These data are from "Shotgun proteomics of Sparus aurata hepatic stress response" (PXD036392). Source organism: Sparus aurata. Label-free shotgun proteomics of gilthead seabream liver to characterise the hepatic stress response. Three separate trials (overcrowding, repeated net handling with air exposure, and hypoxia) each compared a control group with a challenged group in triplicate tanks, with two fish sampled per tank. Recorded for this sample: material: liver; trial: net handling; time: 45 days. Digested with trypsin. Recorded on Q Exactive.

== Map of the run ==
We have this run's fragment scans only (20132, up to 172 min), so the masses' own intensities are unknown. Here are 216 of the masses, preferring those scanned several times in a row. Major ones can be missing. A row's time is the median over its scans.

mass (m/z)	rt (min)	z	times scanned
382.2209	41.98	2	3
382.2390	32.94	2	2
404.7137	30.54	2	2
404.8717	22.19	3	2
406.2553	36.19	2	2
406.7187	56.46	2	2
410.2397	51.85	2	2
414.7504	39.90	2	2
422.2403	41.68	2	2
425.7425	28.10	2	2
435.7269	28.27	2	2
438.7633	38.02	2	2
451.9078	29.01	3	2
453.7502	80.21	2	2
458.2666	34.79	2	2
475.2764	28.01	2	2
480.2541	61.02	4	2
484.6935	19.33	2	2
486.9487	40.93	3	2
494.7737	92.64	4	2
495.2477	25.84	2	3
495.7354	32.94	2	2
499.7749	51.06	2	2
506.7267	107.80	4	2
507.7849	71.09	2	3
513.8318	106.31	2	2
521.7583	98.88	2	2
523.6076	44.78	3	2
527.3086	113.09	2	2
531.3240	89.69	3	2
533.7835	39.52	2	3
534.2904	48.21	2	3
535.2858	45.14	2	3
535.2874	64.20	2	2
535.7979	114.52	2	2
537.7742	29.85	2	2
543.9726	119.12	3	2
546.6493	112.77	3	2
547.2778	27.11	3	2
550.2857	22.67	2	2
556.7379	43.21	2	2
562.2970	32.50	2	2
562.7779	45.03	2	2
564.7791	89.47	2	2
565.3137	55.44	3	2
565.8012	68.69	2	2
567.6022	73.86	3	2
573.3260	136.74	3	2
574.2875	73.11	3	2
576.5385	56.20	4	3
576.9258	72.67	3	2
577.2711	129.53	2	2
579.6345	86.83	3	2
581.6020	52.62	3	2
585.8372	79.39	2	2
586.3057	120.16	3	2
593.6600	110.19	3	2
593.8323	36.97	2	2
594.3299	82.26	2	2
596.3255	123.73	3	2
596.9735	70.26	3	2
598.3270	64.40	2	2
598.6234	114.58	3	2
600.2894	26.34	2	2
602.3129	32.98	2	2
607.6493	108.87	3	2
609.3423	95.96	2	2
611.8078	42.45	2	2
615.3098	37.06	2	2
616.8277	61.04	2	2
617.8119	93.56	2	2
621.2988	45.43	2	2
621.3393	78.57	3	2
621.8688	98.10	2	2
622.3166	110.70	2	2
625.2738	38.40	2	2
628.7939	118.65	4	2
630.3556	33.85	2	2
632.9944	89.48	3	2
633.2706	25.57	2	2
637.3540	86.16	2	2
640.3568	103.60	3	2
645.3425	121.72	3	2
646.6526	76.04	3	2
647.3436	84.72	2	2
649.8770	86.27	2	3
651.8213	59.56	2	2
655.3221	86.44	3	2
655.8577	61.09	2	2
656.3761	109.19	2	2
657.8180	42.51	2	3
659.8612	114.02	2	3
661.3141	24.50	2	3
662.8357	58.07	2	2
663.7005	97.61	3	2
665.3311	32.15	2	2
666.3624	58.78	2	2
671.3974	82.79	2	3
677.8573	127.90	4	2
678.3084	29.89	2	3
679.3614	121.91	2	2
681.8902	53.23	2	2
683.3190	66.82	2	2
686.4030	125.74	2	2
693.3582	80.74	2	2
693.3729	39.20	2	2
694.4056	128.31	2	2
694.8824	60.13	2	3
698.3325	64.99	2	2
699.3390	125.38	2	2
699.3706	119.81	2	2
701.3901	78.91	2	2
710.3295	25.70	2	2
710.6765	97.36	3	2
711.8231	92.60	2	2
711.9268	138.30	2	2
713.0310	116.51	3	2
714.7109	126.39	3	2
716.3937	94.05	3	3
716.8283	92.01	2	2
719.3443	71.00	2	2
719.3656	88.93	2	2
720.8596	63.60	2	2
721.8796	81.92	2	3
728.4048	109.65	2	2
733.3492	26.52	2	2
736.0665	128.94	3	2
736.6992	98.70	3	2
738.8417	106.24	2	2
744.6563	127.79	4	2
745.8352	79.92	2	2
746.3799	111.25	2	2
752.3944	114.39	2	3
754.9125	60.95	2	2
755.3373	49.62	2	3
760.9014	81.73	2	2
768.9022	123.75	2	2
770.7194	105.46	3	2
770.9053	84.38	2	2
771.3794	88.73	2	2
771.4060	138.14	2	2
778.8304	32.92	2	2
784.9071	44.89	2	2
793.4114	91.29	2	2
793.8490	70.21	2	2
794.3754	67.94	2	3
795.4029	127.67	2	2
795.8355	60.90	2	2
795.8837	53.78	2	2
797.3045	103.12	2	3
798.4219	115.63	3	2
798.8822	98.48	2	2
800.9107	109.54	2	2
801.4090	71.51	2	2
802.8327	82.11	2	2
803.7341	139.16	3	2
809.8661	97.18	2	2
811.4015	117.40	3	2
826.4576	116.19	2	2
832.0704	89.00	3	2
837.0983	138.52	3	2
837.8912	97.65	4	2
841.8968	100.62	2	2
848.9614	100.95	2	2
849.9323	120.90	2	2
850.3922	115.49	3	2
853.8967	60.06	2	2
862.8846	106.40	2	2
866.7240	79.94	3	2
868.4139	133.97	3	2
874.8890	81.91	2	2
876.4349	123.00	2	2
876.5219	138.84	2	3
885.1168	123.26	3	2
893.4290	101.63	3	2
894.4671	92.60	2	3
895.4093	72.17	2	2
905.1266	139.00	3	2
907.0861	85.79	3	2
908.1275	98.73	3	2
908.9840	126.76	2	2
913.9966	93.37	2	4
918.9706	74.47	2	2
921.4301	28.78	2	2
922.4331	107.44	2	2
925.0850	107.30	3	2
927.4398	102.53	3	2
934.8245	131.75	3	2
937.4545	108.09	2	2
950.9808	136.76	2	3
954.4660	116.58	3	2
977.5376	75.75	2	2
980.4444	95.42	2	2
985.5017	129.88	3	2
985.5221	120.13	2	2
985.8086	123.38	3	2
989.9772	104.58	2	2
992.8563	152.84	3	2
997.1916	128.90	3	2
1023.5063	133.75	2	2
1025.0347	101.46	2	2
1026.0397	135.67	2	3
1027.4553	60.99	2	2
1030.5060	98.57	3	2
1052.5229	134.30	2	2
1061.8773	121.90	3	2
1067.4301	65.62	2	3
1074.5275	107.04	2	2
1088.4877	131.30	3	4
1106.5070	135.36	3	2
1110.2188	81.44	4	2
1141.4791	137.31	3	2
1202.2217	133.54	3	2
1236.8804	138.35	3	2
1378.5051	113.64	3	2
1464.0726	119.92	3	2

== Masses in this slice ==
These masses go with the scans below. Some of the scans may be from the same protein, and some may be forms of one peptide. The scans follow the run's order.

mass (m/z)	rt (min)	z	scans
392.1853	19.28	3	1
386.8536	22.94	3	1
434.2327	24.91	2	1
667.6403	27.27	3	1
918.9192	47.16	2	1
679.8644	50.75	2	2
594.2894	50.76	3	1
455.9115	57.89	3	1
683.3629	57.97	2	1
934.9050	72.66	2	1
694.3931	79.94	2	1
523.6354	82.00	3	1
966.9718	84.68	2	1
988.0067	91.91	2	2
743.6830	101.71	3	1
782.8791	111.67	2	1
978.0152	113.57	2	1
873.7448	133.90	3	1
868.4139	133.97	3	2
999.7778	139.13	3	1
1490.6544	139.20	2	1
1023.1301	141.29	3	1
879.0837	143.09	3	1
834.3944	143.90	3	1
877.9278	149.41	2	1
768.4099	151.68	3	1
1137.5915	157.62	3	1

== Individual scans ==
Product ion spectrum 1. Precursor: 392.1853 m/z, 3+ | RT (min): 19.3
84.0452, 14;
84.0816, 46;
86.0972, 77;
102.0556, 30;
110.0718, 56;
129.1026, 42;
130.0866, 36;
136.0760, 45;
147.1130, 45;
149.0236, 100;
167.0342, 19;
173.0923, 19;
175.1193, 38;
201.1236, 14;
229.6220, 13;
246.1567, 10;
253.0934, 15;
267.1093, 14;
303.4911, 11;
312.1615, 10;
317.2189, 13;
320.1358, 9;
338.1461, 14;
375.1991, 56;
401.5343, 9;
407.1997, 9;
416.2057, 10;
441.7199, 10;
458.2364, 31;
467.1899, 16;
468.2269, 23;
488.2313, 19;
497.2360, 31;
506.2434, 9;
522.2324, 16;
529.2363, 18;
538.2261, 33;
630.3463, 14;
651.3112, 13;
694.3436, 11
Peak labels:
  147.1130 y(1) +K
  317.2189 y(3) +GL
  694.3436 y(6) +TM[Oxidation]E
  416.2057 y(7) 2+ +H
  129.1026 y(1)-H2O
  130.0866 y(1)-NH3
  630.3463 y(6)-CH4SO
  407.1997 y(7)-H2O 2+
  529.2363 y(9)-H2O 2+
  201.1236 a(2)
  84.0452 imm. E-H2O
  84.0816 imm. K-NH3
  86.0972 imm. L/I
  102.0556 imm. E
  110.0718 imm. H
Sequences that fit:
1. VEDHTM[Oxidation]EGLK, probable, 90%
Source protein: Very long-chain specific acyl-CoA dehydrogenase, mitochondrial (ACADVL, A0A671WET0)

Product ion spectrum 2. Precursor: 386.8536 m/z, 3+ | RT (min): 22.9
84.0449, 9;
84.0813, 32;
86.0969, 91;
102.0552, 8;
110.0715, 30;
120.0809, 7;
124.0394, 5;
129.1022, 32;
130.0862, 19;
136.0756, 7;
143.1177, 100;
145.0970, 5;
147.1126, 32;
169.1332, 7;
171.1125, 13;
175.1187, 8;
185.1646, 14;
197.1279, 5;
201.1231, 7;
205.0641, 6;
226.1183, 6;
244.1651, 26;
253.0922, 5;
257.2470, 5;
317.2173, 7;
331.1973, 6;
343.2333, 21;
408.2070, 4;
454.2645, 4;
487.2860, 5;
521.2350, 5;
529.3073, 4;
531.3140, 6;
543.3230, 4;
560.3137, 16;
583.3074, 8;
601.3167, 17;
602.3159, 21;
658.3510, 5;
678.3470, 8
Relative to scan 1, the neutral mass is about 16.00 Da lighter. Recurring here: that scan's y(1) and y(3). Moved by the same mass, divided by the ion's charge: that scan's y(6) to 678.3470, y(7) 2+ to 408.2070.
Peak labels:
  147.1126 y(1) +K
  317.2173 y(3) +GL
  678.3470 y(6) +TME
  408.2070 y(7) 2+ +H
  129.1022 y(1)-H2O
  130.0862 y(1)-NH3
  521.2350 y(9)-H2O 2+
  201.1231 a(2)
  84.0449 imm. E-H2O
  84.0813 imm. K-NH3
  86.0969 imm. L/I
  102.0552 imm. E
  110.0715 imm. H
Sequences that fit:
1. VEDHTMEGLK, probable, 90%
Source protein: Very long-chain specific acyl-CoA dehydrogenase, mitochondrial (ACADVL, A0A671WET0)

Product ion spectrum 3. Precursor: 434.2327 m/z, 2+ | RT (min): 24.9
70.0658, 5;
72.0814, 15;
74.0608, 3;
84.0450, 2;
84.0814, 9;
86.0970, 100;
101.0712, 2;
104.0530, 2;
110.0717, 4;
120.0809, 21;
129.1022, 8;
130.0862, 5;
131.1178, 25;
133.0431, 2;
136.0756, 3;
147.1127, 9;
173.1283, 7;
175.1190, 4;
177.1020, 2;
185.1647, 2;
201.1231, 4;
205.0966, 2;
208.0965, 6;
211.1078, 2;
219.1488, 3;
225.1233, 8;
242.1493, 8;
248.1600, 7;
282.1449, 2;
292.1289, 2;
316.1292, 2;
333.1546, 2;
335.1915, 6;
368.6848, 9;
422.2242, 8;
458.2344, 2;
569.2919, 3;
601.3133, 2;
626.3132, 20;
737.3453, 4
Peak labels:
  147.1127 y(1) +K
  248.1600 y(2) +T
  335.1915 y(3) +S
  422.2242 y(4) +S
  569.2919 y(5) +F
  626.3132 y(6) +G
  242.1493 b(2) +LQ
  129.1022 y(1)-H2O
  130.0862 y(1)-NH3
  737.3453 y(7)-NH3
  368.6848 y(7)-H2O 2+
  225.1233 b(2)-NH3
  282.1449 b(3)-NH3
  177.1020 int GF-CO
  205.0966 int GF
  292.1289 int GFS
  333.1546 int QGF
  74.0608 imm. T
  84.0450 imm. Q-NH3
  84.0814 imm. K-NH3
  86.0970 imm. L/I
  101.0712 imm. Q
  120.0809 imm. F
Sequences that fit:
1. LQGFSSTK, confident, 99%
Source protein: Argininosuccinate synthase (ASS1, A0A671YST2)

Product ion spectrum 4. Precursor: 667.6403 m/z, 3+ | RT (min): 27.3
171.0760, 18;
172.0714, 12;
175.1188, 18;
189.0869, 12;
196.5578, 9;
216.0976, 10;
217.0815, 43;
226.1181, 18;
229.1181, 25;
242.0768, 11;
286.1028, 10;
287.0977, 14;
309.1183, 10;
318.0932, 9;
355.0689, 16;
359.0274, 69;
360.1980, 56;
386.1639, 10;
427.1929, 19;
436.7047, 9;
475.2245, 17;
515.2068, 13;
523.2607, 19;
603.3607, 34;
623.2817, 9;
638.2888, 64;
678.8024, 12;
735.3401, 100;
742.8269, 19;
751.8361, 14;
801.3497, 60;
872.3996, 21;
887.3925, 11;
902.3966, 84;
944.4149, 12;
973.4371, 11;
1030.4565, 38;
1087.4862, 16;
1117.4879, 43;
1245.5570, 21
Peak labels:
  175.1188 y(1) +R
  360.1980 y(3) +QG
  523.2607 y(4) +Y
  638.2888 y(5) +D
  735.3401 y(6) +P
  872.3996 y(7) +H
  436.7047 y(7) 2+
  1087.4862 y(9) +SQ
  1245.5570 y(11) +SA
  623.2817 y(11) 2+
  751.8361 y(13) 2+ +EQ
  944.4149 y(17) 2+
  229.1181 b(2) +ID
  678.8024 y(12)-NH3 2+
  742.8269 y(13)-H2O 2+
  172.0714 int NG
  216.0976 int QS
  287.0977 int DNG
  386.1639 int DNGV
Sequences that fit:
1. IDNGVEQSASQHPDYQGR, confident, 99%
Source protein: Ig-like domain-containing protein (LOC115592325, A0A671XVS6)
Another precursor seems to contribute: TDSGATYYDGQR (2+), giving b(2) 217.0815, y(4) 475.2245, y(6) 801.3497, y(7) 902.3966, y(8) 973.4371, y(9) 1030.4565, y(10) 1117.4879

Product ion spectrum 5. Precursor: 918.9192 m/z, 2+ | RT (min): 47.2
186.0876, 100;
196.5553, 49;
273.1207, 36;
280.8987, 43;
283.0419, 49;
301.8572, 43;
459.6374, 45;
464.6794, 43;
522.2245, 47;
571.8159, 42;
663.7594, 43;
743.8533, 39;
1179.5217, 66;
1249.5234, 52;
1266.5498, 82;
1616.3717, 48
Peak labels:
  522.2245 y(4)
  1179.5217 y(10)
  1266.5498 y(11) +S
  186.0876 b(2) +GQ
  1249.5234 y(11)-NH3
  273.1207 int SGQ
Sequences that fit:
1. GQLSGQSGEETQLEMDK, probable, 90%
Source protein: Alkaline phosphatase (ALPL, A0A671XEZ1)

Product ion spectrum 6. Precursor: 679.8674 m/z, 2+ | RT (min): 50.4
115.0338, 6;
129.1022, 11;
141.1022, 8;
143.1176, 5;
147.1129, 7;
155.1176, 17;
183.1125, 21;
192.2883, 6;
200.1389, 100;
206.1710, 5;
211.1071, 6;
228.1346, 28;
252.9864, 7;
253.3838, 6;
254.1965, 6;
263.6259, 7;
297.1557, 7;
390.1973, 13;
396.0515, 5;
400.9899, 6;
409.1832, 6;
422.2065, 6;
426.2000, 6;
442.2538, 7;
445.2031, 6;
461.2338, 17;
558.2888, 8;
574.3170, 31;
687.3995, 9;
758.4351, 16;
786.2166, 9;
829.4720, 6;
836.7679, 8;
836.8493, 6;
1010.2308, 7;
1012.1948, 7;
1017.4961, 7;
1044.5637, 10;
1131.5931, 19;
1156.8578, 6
Peak labels:
  147.1129 y(1) +K
  390.1973 y(3) +NE
  461.2338 y(4) +A
  574.3170 y(5) +I
  687.3995 y(6) +I
  758.4351 y(7) +A
  829.4720 y(8) +A
  1044.5637 y(10) +TN
  1131.5931 y(11) +S
  228.1346 b(2) +NI
  129.1022 y(1)-H2O
  211.1071 b(2)-NH3
  297.1557 b(3)-H2O
  200.1389 a(2)
Sequences that fit:
1. NISTNAAIIANEK, confident, 99%
Source protein: Ba1 globin, like (HBE1, A0A671UR14)

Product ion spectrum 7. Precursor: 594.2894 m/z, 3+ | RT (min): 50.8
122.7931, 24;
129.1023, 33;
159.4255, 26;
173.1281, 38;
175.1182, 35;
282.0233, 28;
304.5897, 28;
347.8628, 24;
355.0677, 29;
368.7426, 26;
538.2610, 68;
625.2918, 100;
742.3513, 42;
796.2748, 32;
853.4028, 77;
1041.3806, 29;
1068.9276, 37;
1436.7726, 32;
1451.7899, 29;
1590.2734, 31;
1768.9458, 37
Peak labels:
  175.1182 y(1) +R
  538.2610 y(4) +YAE
  625.2918 y(5) +S
  853.4028 y(7) +DL
  742.3513 b(6)
Sequences that fit:
1. KPC[Carbamidomethyl]VEQSVDLSYAER, probable, 90%
Source protein: Uridine 5'-monophosphate synthase (UMPS, A0A671V2M7)

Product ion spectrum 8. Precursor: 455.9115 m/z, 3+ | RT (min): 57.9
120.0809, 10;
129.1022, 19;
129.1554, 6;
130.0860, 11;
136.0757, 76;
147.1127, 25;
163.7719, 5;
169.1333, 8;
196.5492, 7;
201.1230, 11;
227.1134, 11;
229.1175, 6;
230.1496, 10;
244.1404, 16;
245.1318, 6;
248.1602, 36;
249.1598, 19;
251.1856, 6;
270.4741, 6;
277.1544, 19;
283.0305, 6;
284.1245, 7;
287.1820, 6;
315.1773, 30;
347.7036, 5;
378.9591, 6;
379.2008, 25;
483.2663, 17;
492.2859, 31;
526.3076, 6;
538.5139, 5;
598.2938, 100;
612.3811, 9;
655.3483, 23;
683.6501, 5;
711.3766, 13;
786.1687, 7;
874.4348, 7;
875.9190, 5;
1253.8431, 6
Peak labels:
  147.1127 y(1) +K
  248.1602 y(2) +T
  379.2008 y(3) +M
  492.2859 y(4) +L
  655.3483 y(5) +Y
  244.1404 b(2) +SR
  315.1773 b(3) +A
  483.2663 b(5) +PA
  598.2938 b(6) +D
  711.3766 b(7) +L
  874.4348 b(8) +Y
  129.1022 y(1)-H2O
  130.0860 y(1)-NH3
  230.1496 y(2)-H2O
  227.1134 b(2)-NH3
  287.1820 a(3)
  201.1230 int DL-CO
  229.1175 int DL
  245.1318 int LM
  249.1598 int LY-CO
  277.1544 int LY
  284.1245 int PAD
  136.0757 imm. Y
Sequences that fit:
1. SRAPADLYLMTK, confident, 99%
Source protein: Argininosuccinate synthase (ASS1, A0A671YST2)

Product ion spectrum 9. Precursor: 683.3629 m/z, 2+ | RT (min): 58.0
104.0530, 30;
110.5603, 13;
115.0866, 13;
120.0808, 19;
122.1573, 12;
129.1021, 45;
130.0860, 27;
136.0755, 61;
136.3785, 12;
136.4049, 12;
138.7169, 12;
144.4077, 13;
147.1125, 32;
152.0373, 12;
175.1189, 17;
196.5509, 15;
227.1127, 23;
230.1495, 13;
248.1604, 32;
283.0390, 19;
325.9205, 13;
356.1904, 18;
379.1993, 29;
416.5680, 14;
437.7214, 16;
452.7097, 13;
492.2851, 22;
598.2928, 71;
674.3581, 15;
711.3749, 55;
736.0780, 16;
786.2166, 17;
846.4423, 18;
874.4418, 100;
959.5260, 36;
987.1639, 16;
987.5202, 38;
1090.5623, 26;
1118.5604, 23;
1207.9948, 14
Same neutral mass as scan 8, in a different charge state and at about the same time. The peaks in common include scan 8's b(6), b(7), b(8), y(1), y(2), y(3) and y(4).
Peak labels:
  147.1125 y(1) +K
  248.1604 y(2) +T
  379.1993 y(3) +M
  492.2851 y(4) +L
  598.2928 b(6)
  711.3749 b(7) +L
  356.1904 b(7) 2+
  874.4418 b(8) +Y
  437.7214 b(8) 2+
  987.5202 b(9) +L
  1118.5604 b(10) +M
  129.1021 y(1)-H2O
  130.0860 y(1)-NH3
  230.1495 y(2)-H2O
  227.1127 b(2)-NH3
  846.4423 a(8)
  959.5260 a(9)
  1090.5623 a(10)
  674.3581 p-H2O 2+
  104.0530 imm. M
  136.0755 imm. Y
Sequences that fit:
1. SRAPADLYLMTK, confident, 99%
Source protein: Argininosuccinate synthase (ASS1, A0A671YST2)

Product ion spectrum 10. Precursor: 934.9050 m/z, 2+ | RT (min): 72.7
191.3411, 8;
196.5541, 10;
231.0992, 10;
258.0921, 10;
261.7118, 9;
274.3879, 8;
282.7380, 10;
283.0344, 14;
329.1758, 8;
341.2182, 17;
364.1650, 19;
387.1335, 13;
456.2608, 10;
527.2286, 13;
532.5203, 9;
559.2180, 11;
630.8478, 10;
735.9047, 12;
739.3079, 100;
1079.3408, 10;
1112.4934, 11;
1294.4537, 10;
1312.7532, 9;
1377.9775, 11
Peak labels:
  364.1650 y(3) +C[Carbamidomethyl]GK
  527.2286 y(4) +Y
  739.3079 y(6) +PD
  258.0921 b(2) +C[Carbamidomethyl]P
  387.1335 b(3) +E
  559.2180 b(5) +AT
  1112.4934 b(10)-H2O
Sequences that fit:
1. C[Carbamidomethyl]PEATAQC[Carbamidomethyl]LVPDYC[Carbamidomethyl]GK, probable, 90%
Source protein: Complement C8 alpha chain (C8A, A0A671W938)

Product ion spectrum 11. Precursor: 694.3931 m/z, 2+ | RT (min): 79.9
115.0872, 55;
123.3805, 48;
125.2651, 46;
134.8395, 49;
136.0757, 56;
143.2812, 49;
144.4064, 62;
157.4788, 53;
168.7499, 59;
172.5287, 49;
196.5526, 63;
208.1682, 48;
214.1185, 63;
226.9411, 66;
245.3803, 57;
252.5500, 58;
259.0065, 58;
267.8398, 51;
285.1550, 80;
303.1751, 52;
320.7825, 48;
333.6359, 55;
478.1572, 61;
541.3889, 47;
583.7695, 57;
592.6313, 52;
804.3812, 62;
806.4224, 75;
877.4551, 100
Peak labels:
  806.4224 y(8)
  877.4551 y(9) +A
  214.1185 b(2) +VN
  285.1550 b(3) +A
Sequences that fit:
1. VNALLAGTLDTTAK, probable, 90%
Source protein: tRNA (adenine(58)-N(1))-methyltransferase non-catalytic subunit TRM6 (TRMT6, A0A671U5F9)

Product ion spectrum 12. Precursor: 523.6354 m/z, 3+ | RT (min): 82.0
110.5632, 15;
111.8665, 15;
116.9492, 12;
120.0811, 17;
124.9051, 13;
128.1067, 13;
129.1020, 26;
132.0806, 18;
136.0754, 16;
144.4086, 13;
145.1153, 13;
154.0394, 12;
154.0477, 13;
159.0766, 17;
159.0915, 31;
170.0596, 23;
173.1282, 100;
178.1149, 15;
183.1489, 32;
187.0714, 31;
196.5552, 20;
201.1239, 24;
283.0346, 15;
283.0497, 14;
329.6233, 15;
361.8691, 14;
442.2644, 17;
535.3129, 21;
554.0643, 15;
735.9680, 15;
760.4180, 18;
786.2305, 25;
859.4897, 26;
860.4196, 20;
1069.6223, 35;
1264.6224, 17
Peak labels:
  760.4180 y(6)
  859.4897 y(7) +V
  1069.6223 y(9) +PI
  535.3129 y(9) 2+
  201.1239 b(2) +SL
  129.1020 y(1)-H2O
  173.1282 a(2)
Sequences that fit:
1. SLGEIPIVENEIKK, probable, 90%
Source protein: Coatomer subunit beta (COPB1, A0A671UWT9)

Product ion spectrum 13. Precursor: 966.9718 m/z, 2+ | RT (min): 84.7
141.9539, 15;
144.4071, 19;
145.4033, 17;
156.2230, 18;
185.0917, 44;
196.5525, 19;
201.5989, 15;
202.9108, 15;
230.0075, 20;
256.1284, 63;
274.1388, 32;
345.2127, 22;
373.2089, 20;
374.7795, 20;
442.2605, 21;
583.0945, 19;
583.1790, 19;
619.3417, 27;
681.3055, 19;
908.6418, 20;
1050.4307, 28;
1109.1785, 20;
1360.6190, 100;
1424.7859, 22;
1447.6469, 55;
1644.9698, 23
Peak labels:
  619.3417 y(6)
  1360.6190 y(12)
  1447.6469 y(13) +S
  274.1388 b(3) +TTA
  373.2089 b(4) +V
  185.0917 b(2)-H2O
  256.1284 b(3)-H2O
  345.2127 a(4)
Sequences that fit:
1. TTAVLSPC[Carbamidomethyl]GTYYTLNGSK, probable, 90%
Source protein: Very long-chain specific acyl-CoA dehydrogenase, mitochondrial (ACADVL, A0A671WET0)

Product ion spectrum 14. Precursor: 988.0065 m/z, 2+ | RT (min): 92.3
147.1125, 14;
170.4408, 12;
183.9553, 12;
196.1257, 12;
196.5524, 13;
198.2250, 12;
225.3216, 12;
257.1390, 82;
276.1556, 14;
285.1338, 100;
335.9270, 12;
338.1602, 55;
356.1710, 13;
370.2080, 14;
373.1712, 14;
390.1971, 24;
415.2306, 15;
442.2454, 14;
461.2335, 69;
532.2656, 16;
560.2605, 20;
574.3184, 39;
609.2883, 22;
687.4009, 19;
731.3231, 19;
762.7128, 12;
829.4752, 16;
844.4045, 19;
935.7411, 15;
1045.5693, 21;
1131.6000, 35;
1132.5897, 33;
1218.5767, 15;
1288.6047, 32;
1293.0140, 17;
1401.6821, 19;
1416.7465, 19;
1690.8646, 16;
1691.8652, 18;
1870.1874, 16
Compared with scan 6, this peptide measures about 616.28 Da heavier. Recurring here: that scan's y(1), y(3), y(4), y(5), y(6), y(8) and y(11). Shifted by that mass: scan 6's b(2) to 844.4045 (b(8) here).
Peak labels:
  147.1125 y(1) +K
  276.1556 y(2) +E
  390.1971 y(3) +N
  461.2335 y(4) +A
  574.3184 y(5) +I
  687.4009 y(6) +I
  829.4752 y(8) +AA
  1131.6000 y(11) +STN
  1690.8646 y(17)
  285.1338 b(2) +HF
  356.1710 b(3) +A
  560.2605 b(5) +GF
  731.3231 b(7) +GN
  844.4045 b(8) +I
  609.2883 b(12) 2+
  1288.6047 b(13) +A
  1401.6821 b(14) +I
  373.1712 y(3)-NH3
  338.1602 b(3)-H2O
  257.1390 a(2)
  532.2656 a(5)
  370.2080 int NAAI
  1691.8652 y(17) M+1
Sequences that fit:
1. HFAGFGNISTNAAIIANEK, confident, 99%
Source protein: Ba1 globin, like (HBE1, A0A671UR14)

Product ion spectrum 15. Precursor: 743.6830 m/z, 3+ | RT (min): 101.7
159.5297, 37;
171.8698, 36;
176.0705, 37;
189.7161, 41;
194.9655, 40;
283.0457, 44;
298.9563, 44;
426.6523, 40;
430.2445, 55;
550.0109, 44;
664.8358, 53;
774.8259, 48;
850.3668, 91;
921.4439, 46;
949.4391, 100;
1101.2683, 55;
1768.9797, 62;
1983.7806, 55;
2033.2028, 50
Peak labels:
  430.2445 y(3) +PWK
  850.3668 b(8)
  949.4391 b(9) +V
  921.4439 a(9)
Sequences that fit:
1. HQVDPSGEVLSFTQGGC[Carbamidomethyl]PWK, possible, 60%
2. something unlisted, possible, 40%
Source protein: Myg1 exonuclease (MYG1, A0A671Y9K1), if the peptide is right

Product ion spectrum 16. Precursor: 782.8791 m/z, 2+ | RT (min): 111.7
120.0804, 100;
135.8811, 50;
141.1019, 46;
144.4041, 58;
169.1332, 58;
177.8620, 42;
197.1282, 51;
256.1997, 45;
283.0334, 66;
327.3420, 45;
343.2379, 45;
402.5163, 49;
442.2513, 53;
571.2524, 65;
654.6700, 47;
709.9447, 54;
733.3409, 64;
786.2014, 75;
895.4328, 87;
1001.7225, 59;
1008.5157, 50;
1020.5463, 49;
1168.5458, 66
Peak labels:
  895.4328 y(9)
  1008.5157 y(10) +L
  1168.5458 y(11) +C[Carbamidomethyl]
  733.3409 y(14) 2+ +PAE
  197.1282 b(2) +VP
  169.1332 a(2)
  571.2524 int PAEC[Carbamidomethyl]L
  120.0804 imm. F
Sequences that fit:
1. VPAEC[Carbamidomethyl]LLGEMGGGFK, probable, 90%
Source protein: Very long-chain specific acyl-CoA dehydrogenase, mitochondrial (ACADVL, A0A671WET0)

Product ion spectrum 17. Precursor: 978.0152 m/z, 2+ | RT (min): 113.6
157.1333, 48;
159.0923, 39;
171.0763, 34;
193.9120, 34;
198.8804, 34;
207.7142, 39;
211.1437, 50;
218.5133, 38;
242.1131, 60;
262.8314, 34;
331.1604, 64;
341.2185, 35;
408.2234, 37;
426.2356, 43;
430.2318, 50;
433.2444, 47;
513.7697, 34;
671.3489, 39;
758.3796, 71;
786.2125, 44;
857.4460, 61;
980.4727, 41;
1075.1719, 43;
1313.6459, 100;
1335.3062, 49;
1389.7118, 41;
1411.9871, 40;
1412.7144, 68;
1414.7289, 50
Peak labels:
  433.2444 y(4)
  671.3489 y(6) +TH
  758.3796 y(7) +S
  857.4460 y(8) +V
  1313.6459 y(13)
  1412.7144 y(14) +V
  426.2356 b(5)-H2O
  157.1333 a(2)
Sequences that fit:
1. AISTAVVENGGVVSTHPLGF, probable, 90%
Source protein: Very long-chain specific acyl-CoA dehydrogenase, mitochondrial (ACADVL, A0A671WET0)

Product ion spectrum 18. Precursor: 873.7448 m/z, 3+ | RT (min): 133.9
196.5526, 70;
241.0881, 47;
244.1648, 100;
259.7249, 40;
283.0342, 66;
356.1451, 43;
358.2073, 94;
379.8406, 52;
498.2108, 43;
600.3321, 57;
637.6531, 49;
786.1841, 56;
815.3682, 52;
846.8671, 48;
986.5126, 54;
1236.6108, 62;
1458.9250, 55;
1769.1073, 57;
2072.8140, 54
Peak labels:
  244.1648 y(2) +PK
  358.2073 y(3) +N
  600.3321 y(5) +LE
  986.5126 y(9)
  1236.6108 y(11) +SY
Sequences that fit:
1. APWSMDANLM[Oxidation]HISYESGILENPK, unlikely, 30%
2. APWSM[Oxidation]DANLMHISYESGILENPK, unlikely, 30%
3. something unlisted, possible, 40%
Positional isomers that this scan does not fully resolve.
Source protein: Argininosuccinate synthase (ASS1, A0A671YST2), if the peptide is right

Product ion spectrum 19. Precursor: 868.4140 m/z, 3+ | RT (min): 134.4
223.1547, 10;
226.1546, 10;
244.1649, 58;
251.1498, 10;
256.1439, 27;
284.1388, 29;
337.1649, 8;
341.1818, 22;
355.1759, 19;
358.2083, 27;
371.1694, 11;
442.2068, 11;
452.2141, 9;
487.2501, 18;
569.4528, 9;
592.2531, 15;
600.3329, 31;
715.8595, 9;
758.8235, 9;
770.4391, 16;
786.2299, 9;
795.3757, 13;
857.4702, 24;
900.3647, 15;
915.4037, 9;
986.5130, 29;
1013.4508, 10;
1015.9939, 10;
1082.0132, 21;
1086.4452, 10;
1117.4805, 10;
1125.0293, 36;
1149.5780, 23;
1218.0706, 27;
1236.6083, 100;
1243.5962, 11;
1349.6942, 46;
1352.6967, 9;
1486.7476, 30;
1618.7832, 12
Peak labels:
  244.1649 y(2) +PK
  358.2083 y(3) +N
  487.2501 y(4) +E
  600.3329 y(5) +L
  770.4391 y(7) +GI
  857.4702 y(8) +S
  986.5130 y(9) +E
  1149.5780 y(10) +Y
  1236.6083 y(11) +S
  1349.6942 y(12) +I
  1486.7476 y(13) +H
  1015.9939 y(18) 2+
  1125.0293 y(20) 2+ +SM
  1218.0706 y(21) 2+ +W
  355.1759 b(3) +APW
  442.2068 b(4) +S
  1117.4805 b(10)
  226.1546 y(2)-H2O
  341.1818 y(3)-NH3
  337.1649 b(3)-H2O
  223.1547 int HI-CO
  251.1498 int HI
  256.1439 int PW-CO
  284.1388 int PW
  371.1694 int PWS
Sequences that fit:
1. APWSMDANLMHISYESGILENPK, confident, 99%
Source protein: Argininosuccinate synthase (ASS1, A0A671YST2)

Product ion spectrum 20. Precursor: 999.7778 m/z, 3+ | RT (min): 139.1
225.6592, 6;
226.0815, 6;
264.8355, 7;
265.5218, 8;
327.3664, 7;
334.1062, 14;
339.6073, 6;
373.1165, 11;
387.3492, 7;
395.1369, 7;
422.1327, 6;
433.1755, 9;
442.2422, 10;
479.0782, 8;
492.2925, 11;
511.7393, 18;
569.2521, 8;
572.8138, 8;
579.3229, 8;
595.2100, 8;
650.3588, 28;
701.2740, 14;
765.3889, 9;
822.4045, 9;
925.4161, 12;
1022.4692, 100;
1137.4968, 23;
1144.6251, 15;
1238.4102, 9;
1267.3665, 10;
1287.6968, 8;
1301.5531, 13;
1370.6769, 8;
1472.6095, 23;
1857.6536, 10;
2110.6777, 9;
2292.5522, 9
Peak labels:
  492.2925 y(4)
  579.3229 y(5) +S
  650.3588 y(6) +A
  765.3889 y(7) +D
  925.4161 y(8) +C[Carbamidomethyl]
  1022.4692 y(9) +P
  511.7393 y(9) 2+
  1137.4968 y(10) +D
  569.2521 y(10) 2+
  1472.6095 y(13) +GDY
  373.1165 int DPC[Carbamidomethyl]
Sequences that fit:
1. SLYNEELVSM[Oxidation]DVQGDYDPC[Carbamidomethyl]DASGFIR selected as M+1, probable, 85%
2. something unlisted, unlikely, 15%
Source protein: Argininosuccinate synthase (ASS1, A0A671YST2)

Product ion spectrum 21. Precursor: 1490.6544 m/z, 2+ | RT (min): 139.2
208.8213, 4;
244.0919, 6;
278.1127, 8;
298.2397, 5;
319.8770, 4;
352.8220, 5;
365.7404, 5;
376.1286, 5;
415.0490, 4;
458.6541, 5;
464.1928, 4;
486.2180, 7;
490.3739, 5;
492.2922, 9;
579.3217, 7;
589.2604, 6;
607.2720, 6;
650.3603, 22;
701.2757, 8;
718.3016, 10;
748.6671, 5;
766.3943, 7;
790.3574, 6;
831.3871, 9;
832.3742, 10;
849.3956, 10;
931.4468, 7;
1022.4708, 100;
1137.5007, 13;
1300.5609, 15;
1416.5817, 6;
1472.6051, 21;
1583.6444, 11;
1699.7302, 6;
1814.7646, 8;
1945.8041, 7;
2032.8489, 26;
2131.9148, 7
Peak labels:
  492.2922 y(4)
  579.3217 y(5) +S
  650.3603 y(6) +A
  1022.4708 y(9) +PC[Carbamidomethyl]D
  1137.5007 y(10) +D
  1300.5609 y(11) +Y
  1472.6051 y(13) +GD
  1699.7302 y(15) +VQ
  1814.7646 y(16) +D
  1945.8041 y(17) +M
  2032.8489 y(18) +S
  2131.9148 y(19) +V
  607.2720 b(5)
  849.3956 b(7) +EL
  1583.6444 y(14)-NH3
  589.2604 b(5)-H2O
  718.3016 b(6)-H2O
  831.3871 b(7)-H2O
  832.3742 b(7)-NH3
  931.4468 b(8)-NH3
  244.0919 int NE
  278.1127 int YN
  486.2180 int NEEL
Sequences that fit:
1. SLYNEELVSMDVQGDYDPC[Carbamidomethyl]DASGFIR, confident, 99%
Source protein: Argininosuccinate synthase (ASS1, A0A671YST2)

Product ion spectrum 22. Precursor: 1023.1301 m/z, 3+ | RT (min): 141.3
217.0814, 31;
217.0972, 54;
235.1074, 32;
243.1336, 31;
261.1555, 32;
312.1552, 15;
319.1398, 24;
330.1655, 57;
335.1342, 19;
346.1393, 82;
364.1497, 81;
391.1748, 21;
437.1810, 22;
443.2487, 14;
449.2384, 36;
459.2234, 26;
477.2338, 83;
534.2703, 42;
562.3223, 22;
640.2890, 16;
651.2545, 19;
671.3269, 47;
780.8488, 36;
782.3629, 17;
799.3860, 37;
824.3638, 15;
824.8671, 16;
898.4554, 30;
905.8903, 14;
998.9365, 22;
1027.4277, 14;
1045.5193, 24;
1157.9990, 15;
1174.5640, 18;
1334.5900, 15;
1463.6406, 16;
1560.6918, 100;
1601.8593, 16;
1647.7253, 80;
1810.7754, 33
Peak labels:
  261.1555 y(2) +NK
  534.2703 y(4) +C[Carbamidomethyl]I
  671.3269 y(5) +H
  799.3860 y(6) +Q
  898.4554 y(7) +V
  1045.5193 y(8) +F
  1174.5640 y(9) +E
  1334.5900 y(10) +C[Carbamidomethyl]
  1463.6406 y(11) +E
  1560.6918 y(12) +P
  780.8488 y(12) 2+
  1647.7253 y(13) +S
  824.3638 y(13) 2+
  1810.7754 y(14) +Y
  905.8903 y(14) 2+
  998.9365 y(15) 2+ +W
  1157.9990 y(18) 2+ +NGF
  235.1074 b(2) +FS
  364.1497 b(3) +E
  477.2338 b(4) +L
  782.3629 y(6)-NH3
  217.0972 b(2)-H2O
  346.1393 b(3)-H2O
  459.2234 b(4)-H2O
  449.2384 a(4)
  217.0814 int SE
  243.1336 int EL
  312.1552 int SEL-H2O
  319.1398 int NGF
  330.1655 int SEL
  335.1342 int YNG
  391.1748 int GFW
  437.1810 int WYS
  443.2487 int SELI
  824.8671 y(13) 2+ M+1
Sequences that fit:
1. FSELIYNGFWYSPEC[Carbamidomethyl]EFVQHC[Carbamidomethyl]INK, confident, 99%
Source protein: Argininosuccinate synthase (ASS1, A0A671YST2)

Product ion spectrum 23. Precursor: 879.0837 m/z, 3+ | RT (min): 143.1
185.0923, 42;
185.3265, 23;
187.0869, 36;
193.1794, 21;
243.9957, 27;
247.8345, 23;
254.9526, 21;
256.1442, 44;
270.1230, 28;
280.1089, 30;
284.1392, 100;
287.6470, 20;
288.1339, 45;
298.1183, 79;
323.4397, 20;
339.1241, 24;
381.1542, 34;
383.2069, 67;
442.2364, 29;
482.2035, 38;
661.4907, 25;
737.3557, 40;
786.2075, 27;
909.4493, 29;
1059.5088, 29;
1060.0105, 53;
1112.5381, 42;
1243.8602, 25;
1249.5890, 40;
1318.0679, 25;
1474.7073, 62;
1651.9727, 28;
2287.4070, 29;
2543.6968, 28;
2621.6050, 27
Peak labels:
  737.3557 y(6)
  1112.5381 y(9) +FLD
  1249.5890 y(10) +H
  1474.7073 y(12) +PQ
  1059.5088 y(17) 2+
  298.1183 b(2)-H2O
  288.1339 a(2)
  383.2069 int PWV
  1060.0105 y(17) 2+ M+1
Sequences that fit:
1. EWTTPWVFNPQHFLDQNSNFK, probable, 90%
Source protein: Cytochrome P450, family 2, subfamily Y, polypeptide 3 (LOC115575969, A0A671WT51)

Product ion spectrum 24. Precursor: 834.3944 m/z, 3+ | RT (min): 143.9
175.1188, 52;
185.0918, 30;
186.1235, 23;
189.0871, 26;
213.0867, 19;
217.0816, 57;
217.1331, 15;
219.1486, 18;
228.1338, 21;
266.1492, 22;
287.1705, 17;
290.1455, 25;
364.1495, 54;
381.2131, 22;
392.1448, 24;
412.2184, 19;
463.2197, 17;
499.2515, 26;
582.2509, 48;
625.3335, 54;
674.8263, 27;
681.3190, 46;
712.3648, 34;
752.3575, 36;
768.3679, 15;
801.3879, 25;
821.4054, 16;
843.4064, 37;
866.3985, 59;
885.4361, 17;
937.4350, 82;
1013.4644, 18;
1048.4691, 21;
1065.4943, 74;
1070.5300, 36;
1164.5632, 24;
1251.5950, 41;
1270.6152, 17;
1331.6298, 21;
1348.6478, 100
Peak labels:
  175.1188 y(1) +R
  290.1455 y(2) +D
  582.2509 y(4) +YE
  681.3190 y(5) +V
  752.3575 y(6) +A
  866.3985 y(7) +N
  937.4350 y(8) +A
  1065.4943 y(9) +Q
  1164.5632 y(10) +V
  1251.5950 y(11) +S
  1348.6478 y(12) +P
  674.8263 y(12) 2+
  217.0816 b(2) +SE
  364.1495 b(3) +F
  463.2197 b(4) +V
  1048.4691 y(9)-NH3
  1331.6298 y(12)-NH3
  189.0871 a(2)
  185.0918 int PS
  228.1338 int VQ
  392.1448 int EDF
  412.2184 int PSVQ
Sequences that fit:
1. SEFVEDFIWPSVQANAVYEDR, confident, 99%
Source protein: Argininosuccinate synthase (ASS1, A0A671YST2)
Another precursor seems to contribute: TGKPDPGEVFRDPPFQFNTMNLMSPFSFK (4+), giving b(3) 287.1705, y(3) 381.2131, b(5) 499.2515, y(5) 625.3335, y(6) 712.3648, y(7) 843.4064, y(9) 1070.5300

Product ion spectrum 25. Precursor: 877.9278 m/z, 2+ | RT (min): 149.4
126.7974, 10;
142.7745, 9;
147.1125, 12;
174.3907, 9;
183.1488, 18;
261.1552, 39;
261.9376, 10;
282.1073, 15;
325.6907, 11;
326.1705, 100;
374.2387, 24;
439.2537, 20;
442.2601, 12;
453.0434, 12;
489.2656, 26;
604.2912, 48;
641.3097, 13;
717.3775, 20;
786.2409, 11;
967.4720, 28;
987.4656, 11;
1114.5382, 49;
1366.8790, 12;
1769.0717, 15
Peak labels:
  147.1125 y(1) +K
  261.1552 y(3) +GG
  374.2387 y(4) +I
  489.2656 y(5) +D
  604.2912 y(6) +N[Deamidated]
  717.3775 y(7) +L
  967.4720 y(9) +SY
  1114.5382 y(10) +F
  641.3097 b(6)
  282.1073 b(3)-H2O
  326.1705 int PLD
  439.2537 int PLDI
Sequences that fit:
1. DSPLDIFSYLN[Deamidated]DIGGK, confident, 99%
Source protein: Argininosuccinate synthase (ASS1, A0A671YST2)

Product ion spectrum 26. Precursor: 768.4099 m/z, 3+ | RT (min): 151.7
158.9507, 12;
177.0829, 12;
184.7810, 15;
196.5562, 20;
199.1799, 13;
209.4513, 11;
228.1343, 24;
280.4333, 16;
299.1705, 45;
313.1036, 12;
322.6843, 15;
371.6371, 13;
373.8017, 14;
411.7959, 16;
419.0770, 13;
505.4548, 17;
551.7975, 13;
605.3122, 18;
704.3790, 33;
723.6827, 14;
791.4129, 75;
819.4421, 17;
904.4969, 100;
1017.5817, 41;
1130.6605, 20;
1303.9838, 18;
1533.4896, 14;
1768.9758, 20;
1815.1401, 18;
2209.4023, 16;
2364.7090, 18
Peak labels:
  605.3122 y(5)
  704.3790 y(6) +V
  791.4129 y(7) +S
  904.4969 y(8) +L
  1017.5817 y(9) +I
  1130.6605 y(10) +L
  228.1343 b(2) +IN
  299.1705 b(3) +A
Sequences that fit:
1. INALTAASEAAC[Carbamidomethyl]LILSVDETIK, probable, 90%
Source protein: T-complex protein 1 subunit eta (CCT7, A0A671TU70)

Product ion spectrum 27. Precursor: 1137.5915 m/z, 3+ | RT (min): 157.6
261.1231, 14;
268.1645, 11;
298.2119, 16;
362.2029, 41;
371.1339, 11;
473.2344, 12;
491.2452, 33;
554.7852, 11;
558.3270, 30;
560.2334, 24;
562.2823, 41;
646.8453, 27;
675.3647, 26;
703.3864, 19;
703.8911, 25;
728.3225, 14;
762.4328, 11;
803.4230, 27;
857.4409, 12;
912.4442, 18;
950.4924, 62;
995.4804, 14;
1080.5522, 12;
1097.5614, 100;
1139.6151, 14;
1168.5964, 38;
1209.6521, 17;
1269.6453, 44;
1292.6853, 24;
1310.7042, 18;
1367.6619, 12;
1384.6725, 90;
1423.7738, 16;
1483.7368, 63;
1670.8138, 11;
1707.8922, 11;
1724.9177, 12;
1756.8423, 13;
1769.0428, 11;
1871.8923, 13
Peak labels: -
Sequences that fit: none found

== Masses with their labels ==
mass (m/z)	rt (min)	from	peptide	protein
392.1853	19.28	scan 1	VEDHTM[Oxidation]EGLK	ACADVL
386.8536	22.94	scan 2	VEDHTMEGLK	ACADVL
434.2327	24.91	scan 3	LQGFSSTK	ASS1
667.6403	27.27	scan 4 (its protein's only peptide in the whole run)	IDNGVEQSASQHPDYQGR	Ig-like domain-containing protein (A0A671XVS6) (rests on one peptide)
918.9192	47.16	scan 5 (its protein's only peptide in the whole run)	GQLSGQSGEETQLEMDK	ALPL (rests on one peptide)
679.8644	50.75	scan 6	NISTNAAIIANEK	HBE1
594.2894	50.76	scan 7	KPC[Carbamidomethyl]VEQSVDLSYAER	UMPS
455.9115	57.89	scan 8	SRAPADLYLMTK	ASS1
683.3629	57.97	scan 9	SRAPADLYLMTK	ASS1
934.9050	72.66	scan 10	C[Carbamidomethyl]PEATAQC[Carbamidomethyl]LVPDYC[Carbamidomethyl]GK	C8A
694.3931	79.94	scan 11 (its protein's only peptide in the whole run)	VNALLAGTLDTTAK	TRMT6 (rests on one peptide)
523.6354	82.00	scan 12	SLGEIPIVENEIKK	COPB1
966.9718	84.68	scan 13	TTAVLSPC[Carbamidomethyl]GTYYTLNGSK	ACADVL
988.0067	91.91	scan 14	HFAGFGNISTNAAIIANEK	HBE1
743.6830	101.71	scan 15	HQVDPSGEVLSFTQGGC[Carbamidomethyl]PWK (uncertain)	MYG1, if the peptide is right
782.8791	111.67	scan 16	VPAEC[Carbamidomethyl]LLGEMGGGFK	ACADVL
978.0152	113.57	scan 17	AISTAVVENGGVVSTHPLGF	ACADVL
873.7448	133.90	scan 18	APWSMDANLM[Oxidation]HISYESGILENPK (only a guess)	ASS1, if the peptide is right
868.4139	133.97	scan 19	APWSMDANLMHISYESGILENPK	ASS1
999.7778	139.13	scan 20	SLYNEELVSM[Oxidation]DVQGDYDPC[Carbamidomethyl]DASGFIR selected as M+1	ASS1
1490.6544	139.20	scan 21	SLYNEELVSMDVQGDYDPC[Carbamidomethyl]DASGFIR	ASS1
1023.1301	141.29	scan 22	FSELIYNGFWYSPEC[Carbamidomethyl]EFVQHC[Carbamidomethyl]INK	ASS1
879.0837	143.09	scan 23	EWTTPWVFNPQHFLDQNSNFK	Cytochrome P450, family 2, subfamily Y, polypeptide 3 (A0A671WT51)
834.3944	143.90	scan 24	SEFVEDFIWPSVQANAVYEDR	ASS1
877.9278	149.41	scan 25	DSPLDIFSYLN[Deamidated]DIGGK	ASS1
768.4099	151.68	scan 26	INALTAASEAAC[Carbamidomethyl]LILSVDETIK	CCT7
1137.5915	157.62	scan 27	unassigned	-

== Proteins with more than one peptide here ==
- Scans 1, 2, 13, 16 and 17: 4 peptides of Very long-chain specific acyl-CoA dehydrogenase, mitochondrial (ACADVL, A0A671WET0). These scans cover residues 132-141, 234-251, 321-335 and 640-659 of its 659 residues.
- Scans 3, 8, 9, 19, 20, 21, 22, 24 and 25: 7 peptides of Argininosuccinate synthase (ASS1, A0A671YST2). These scans cover residues 65-85, 176-210, 244-259, 316-339, 367-392 and 404-411 of its 412 residues. Scan 18 may belong here too.
- Scans 6 and 14: 2 peptides of Ba1 globin, like (HBE1, A0A671UR14). These scans cover residues 66-84 of its 172 residues.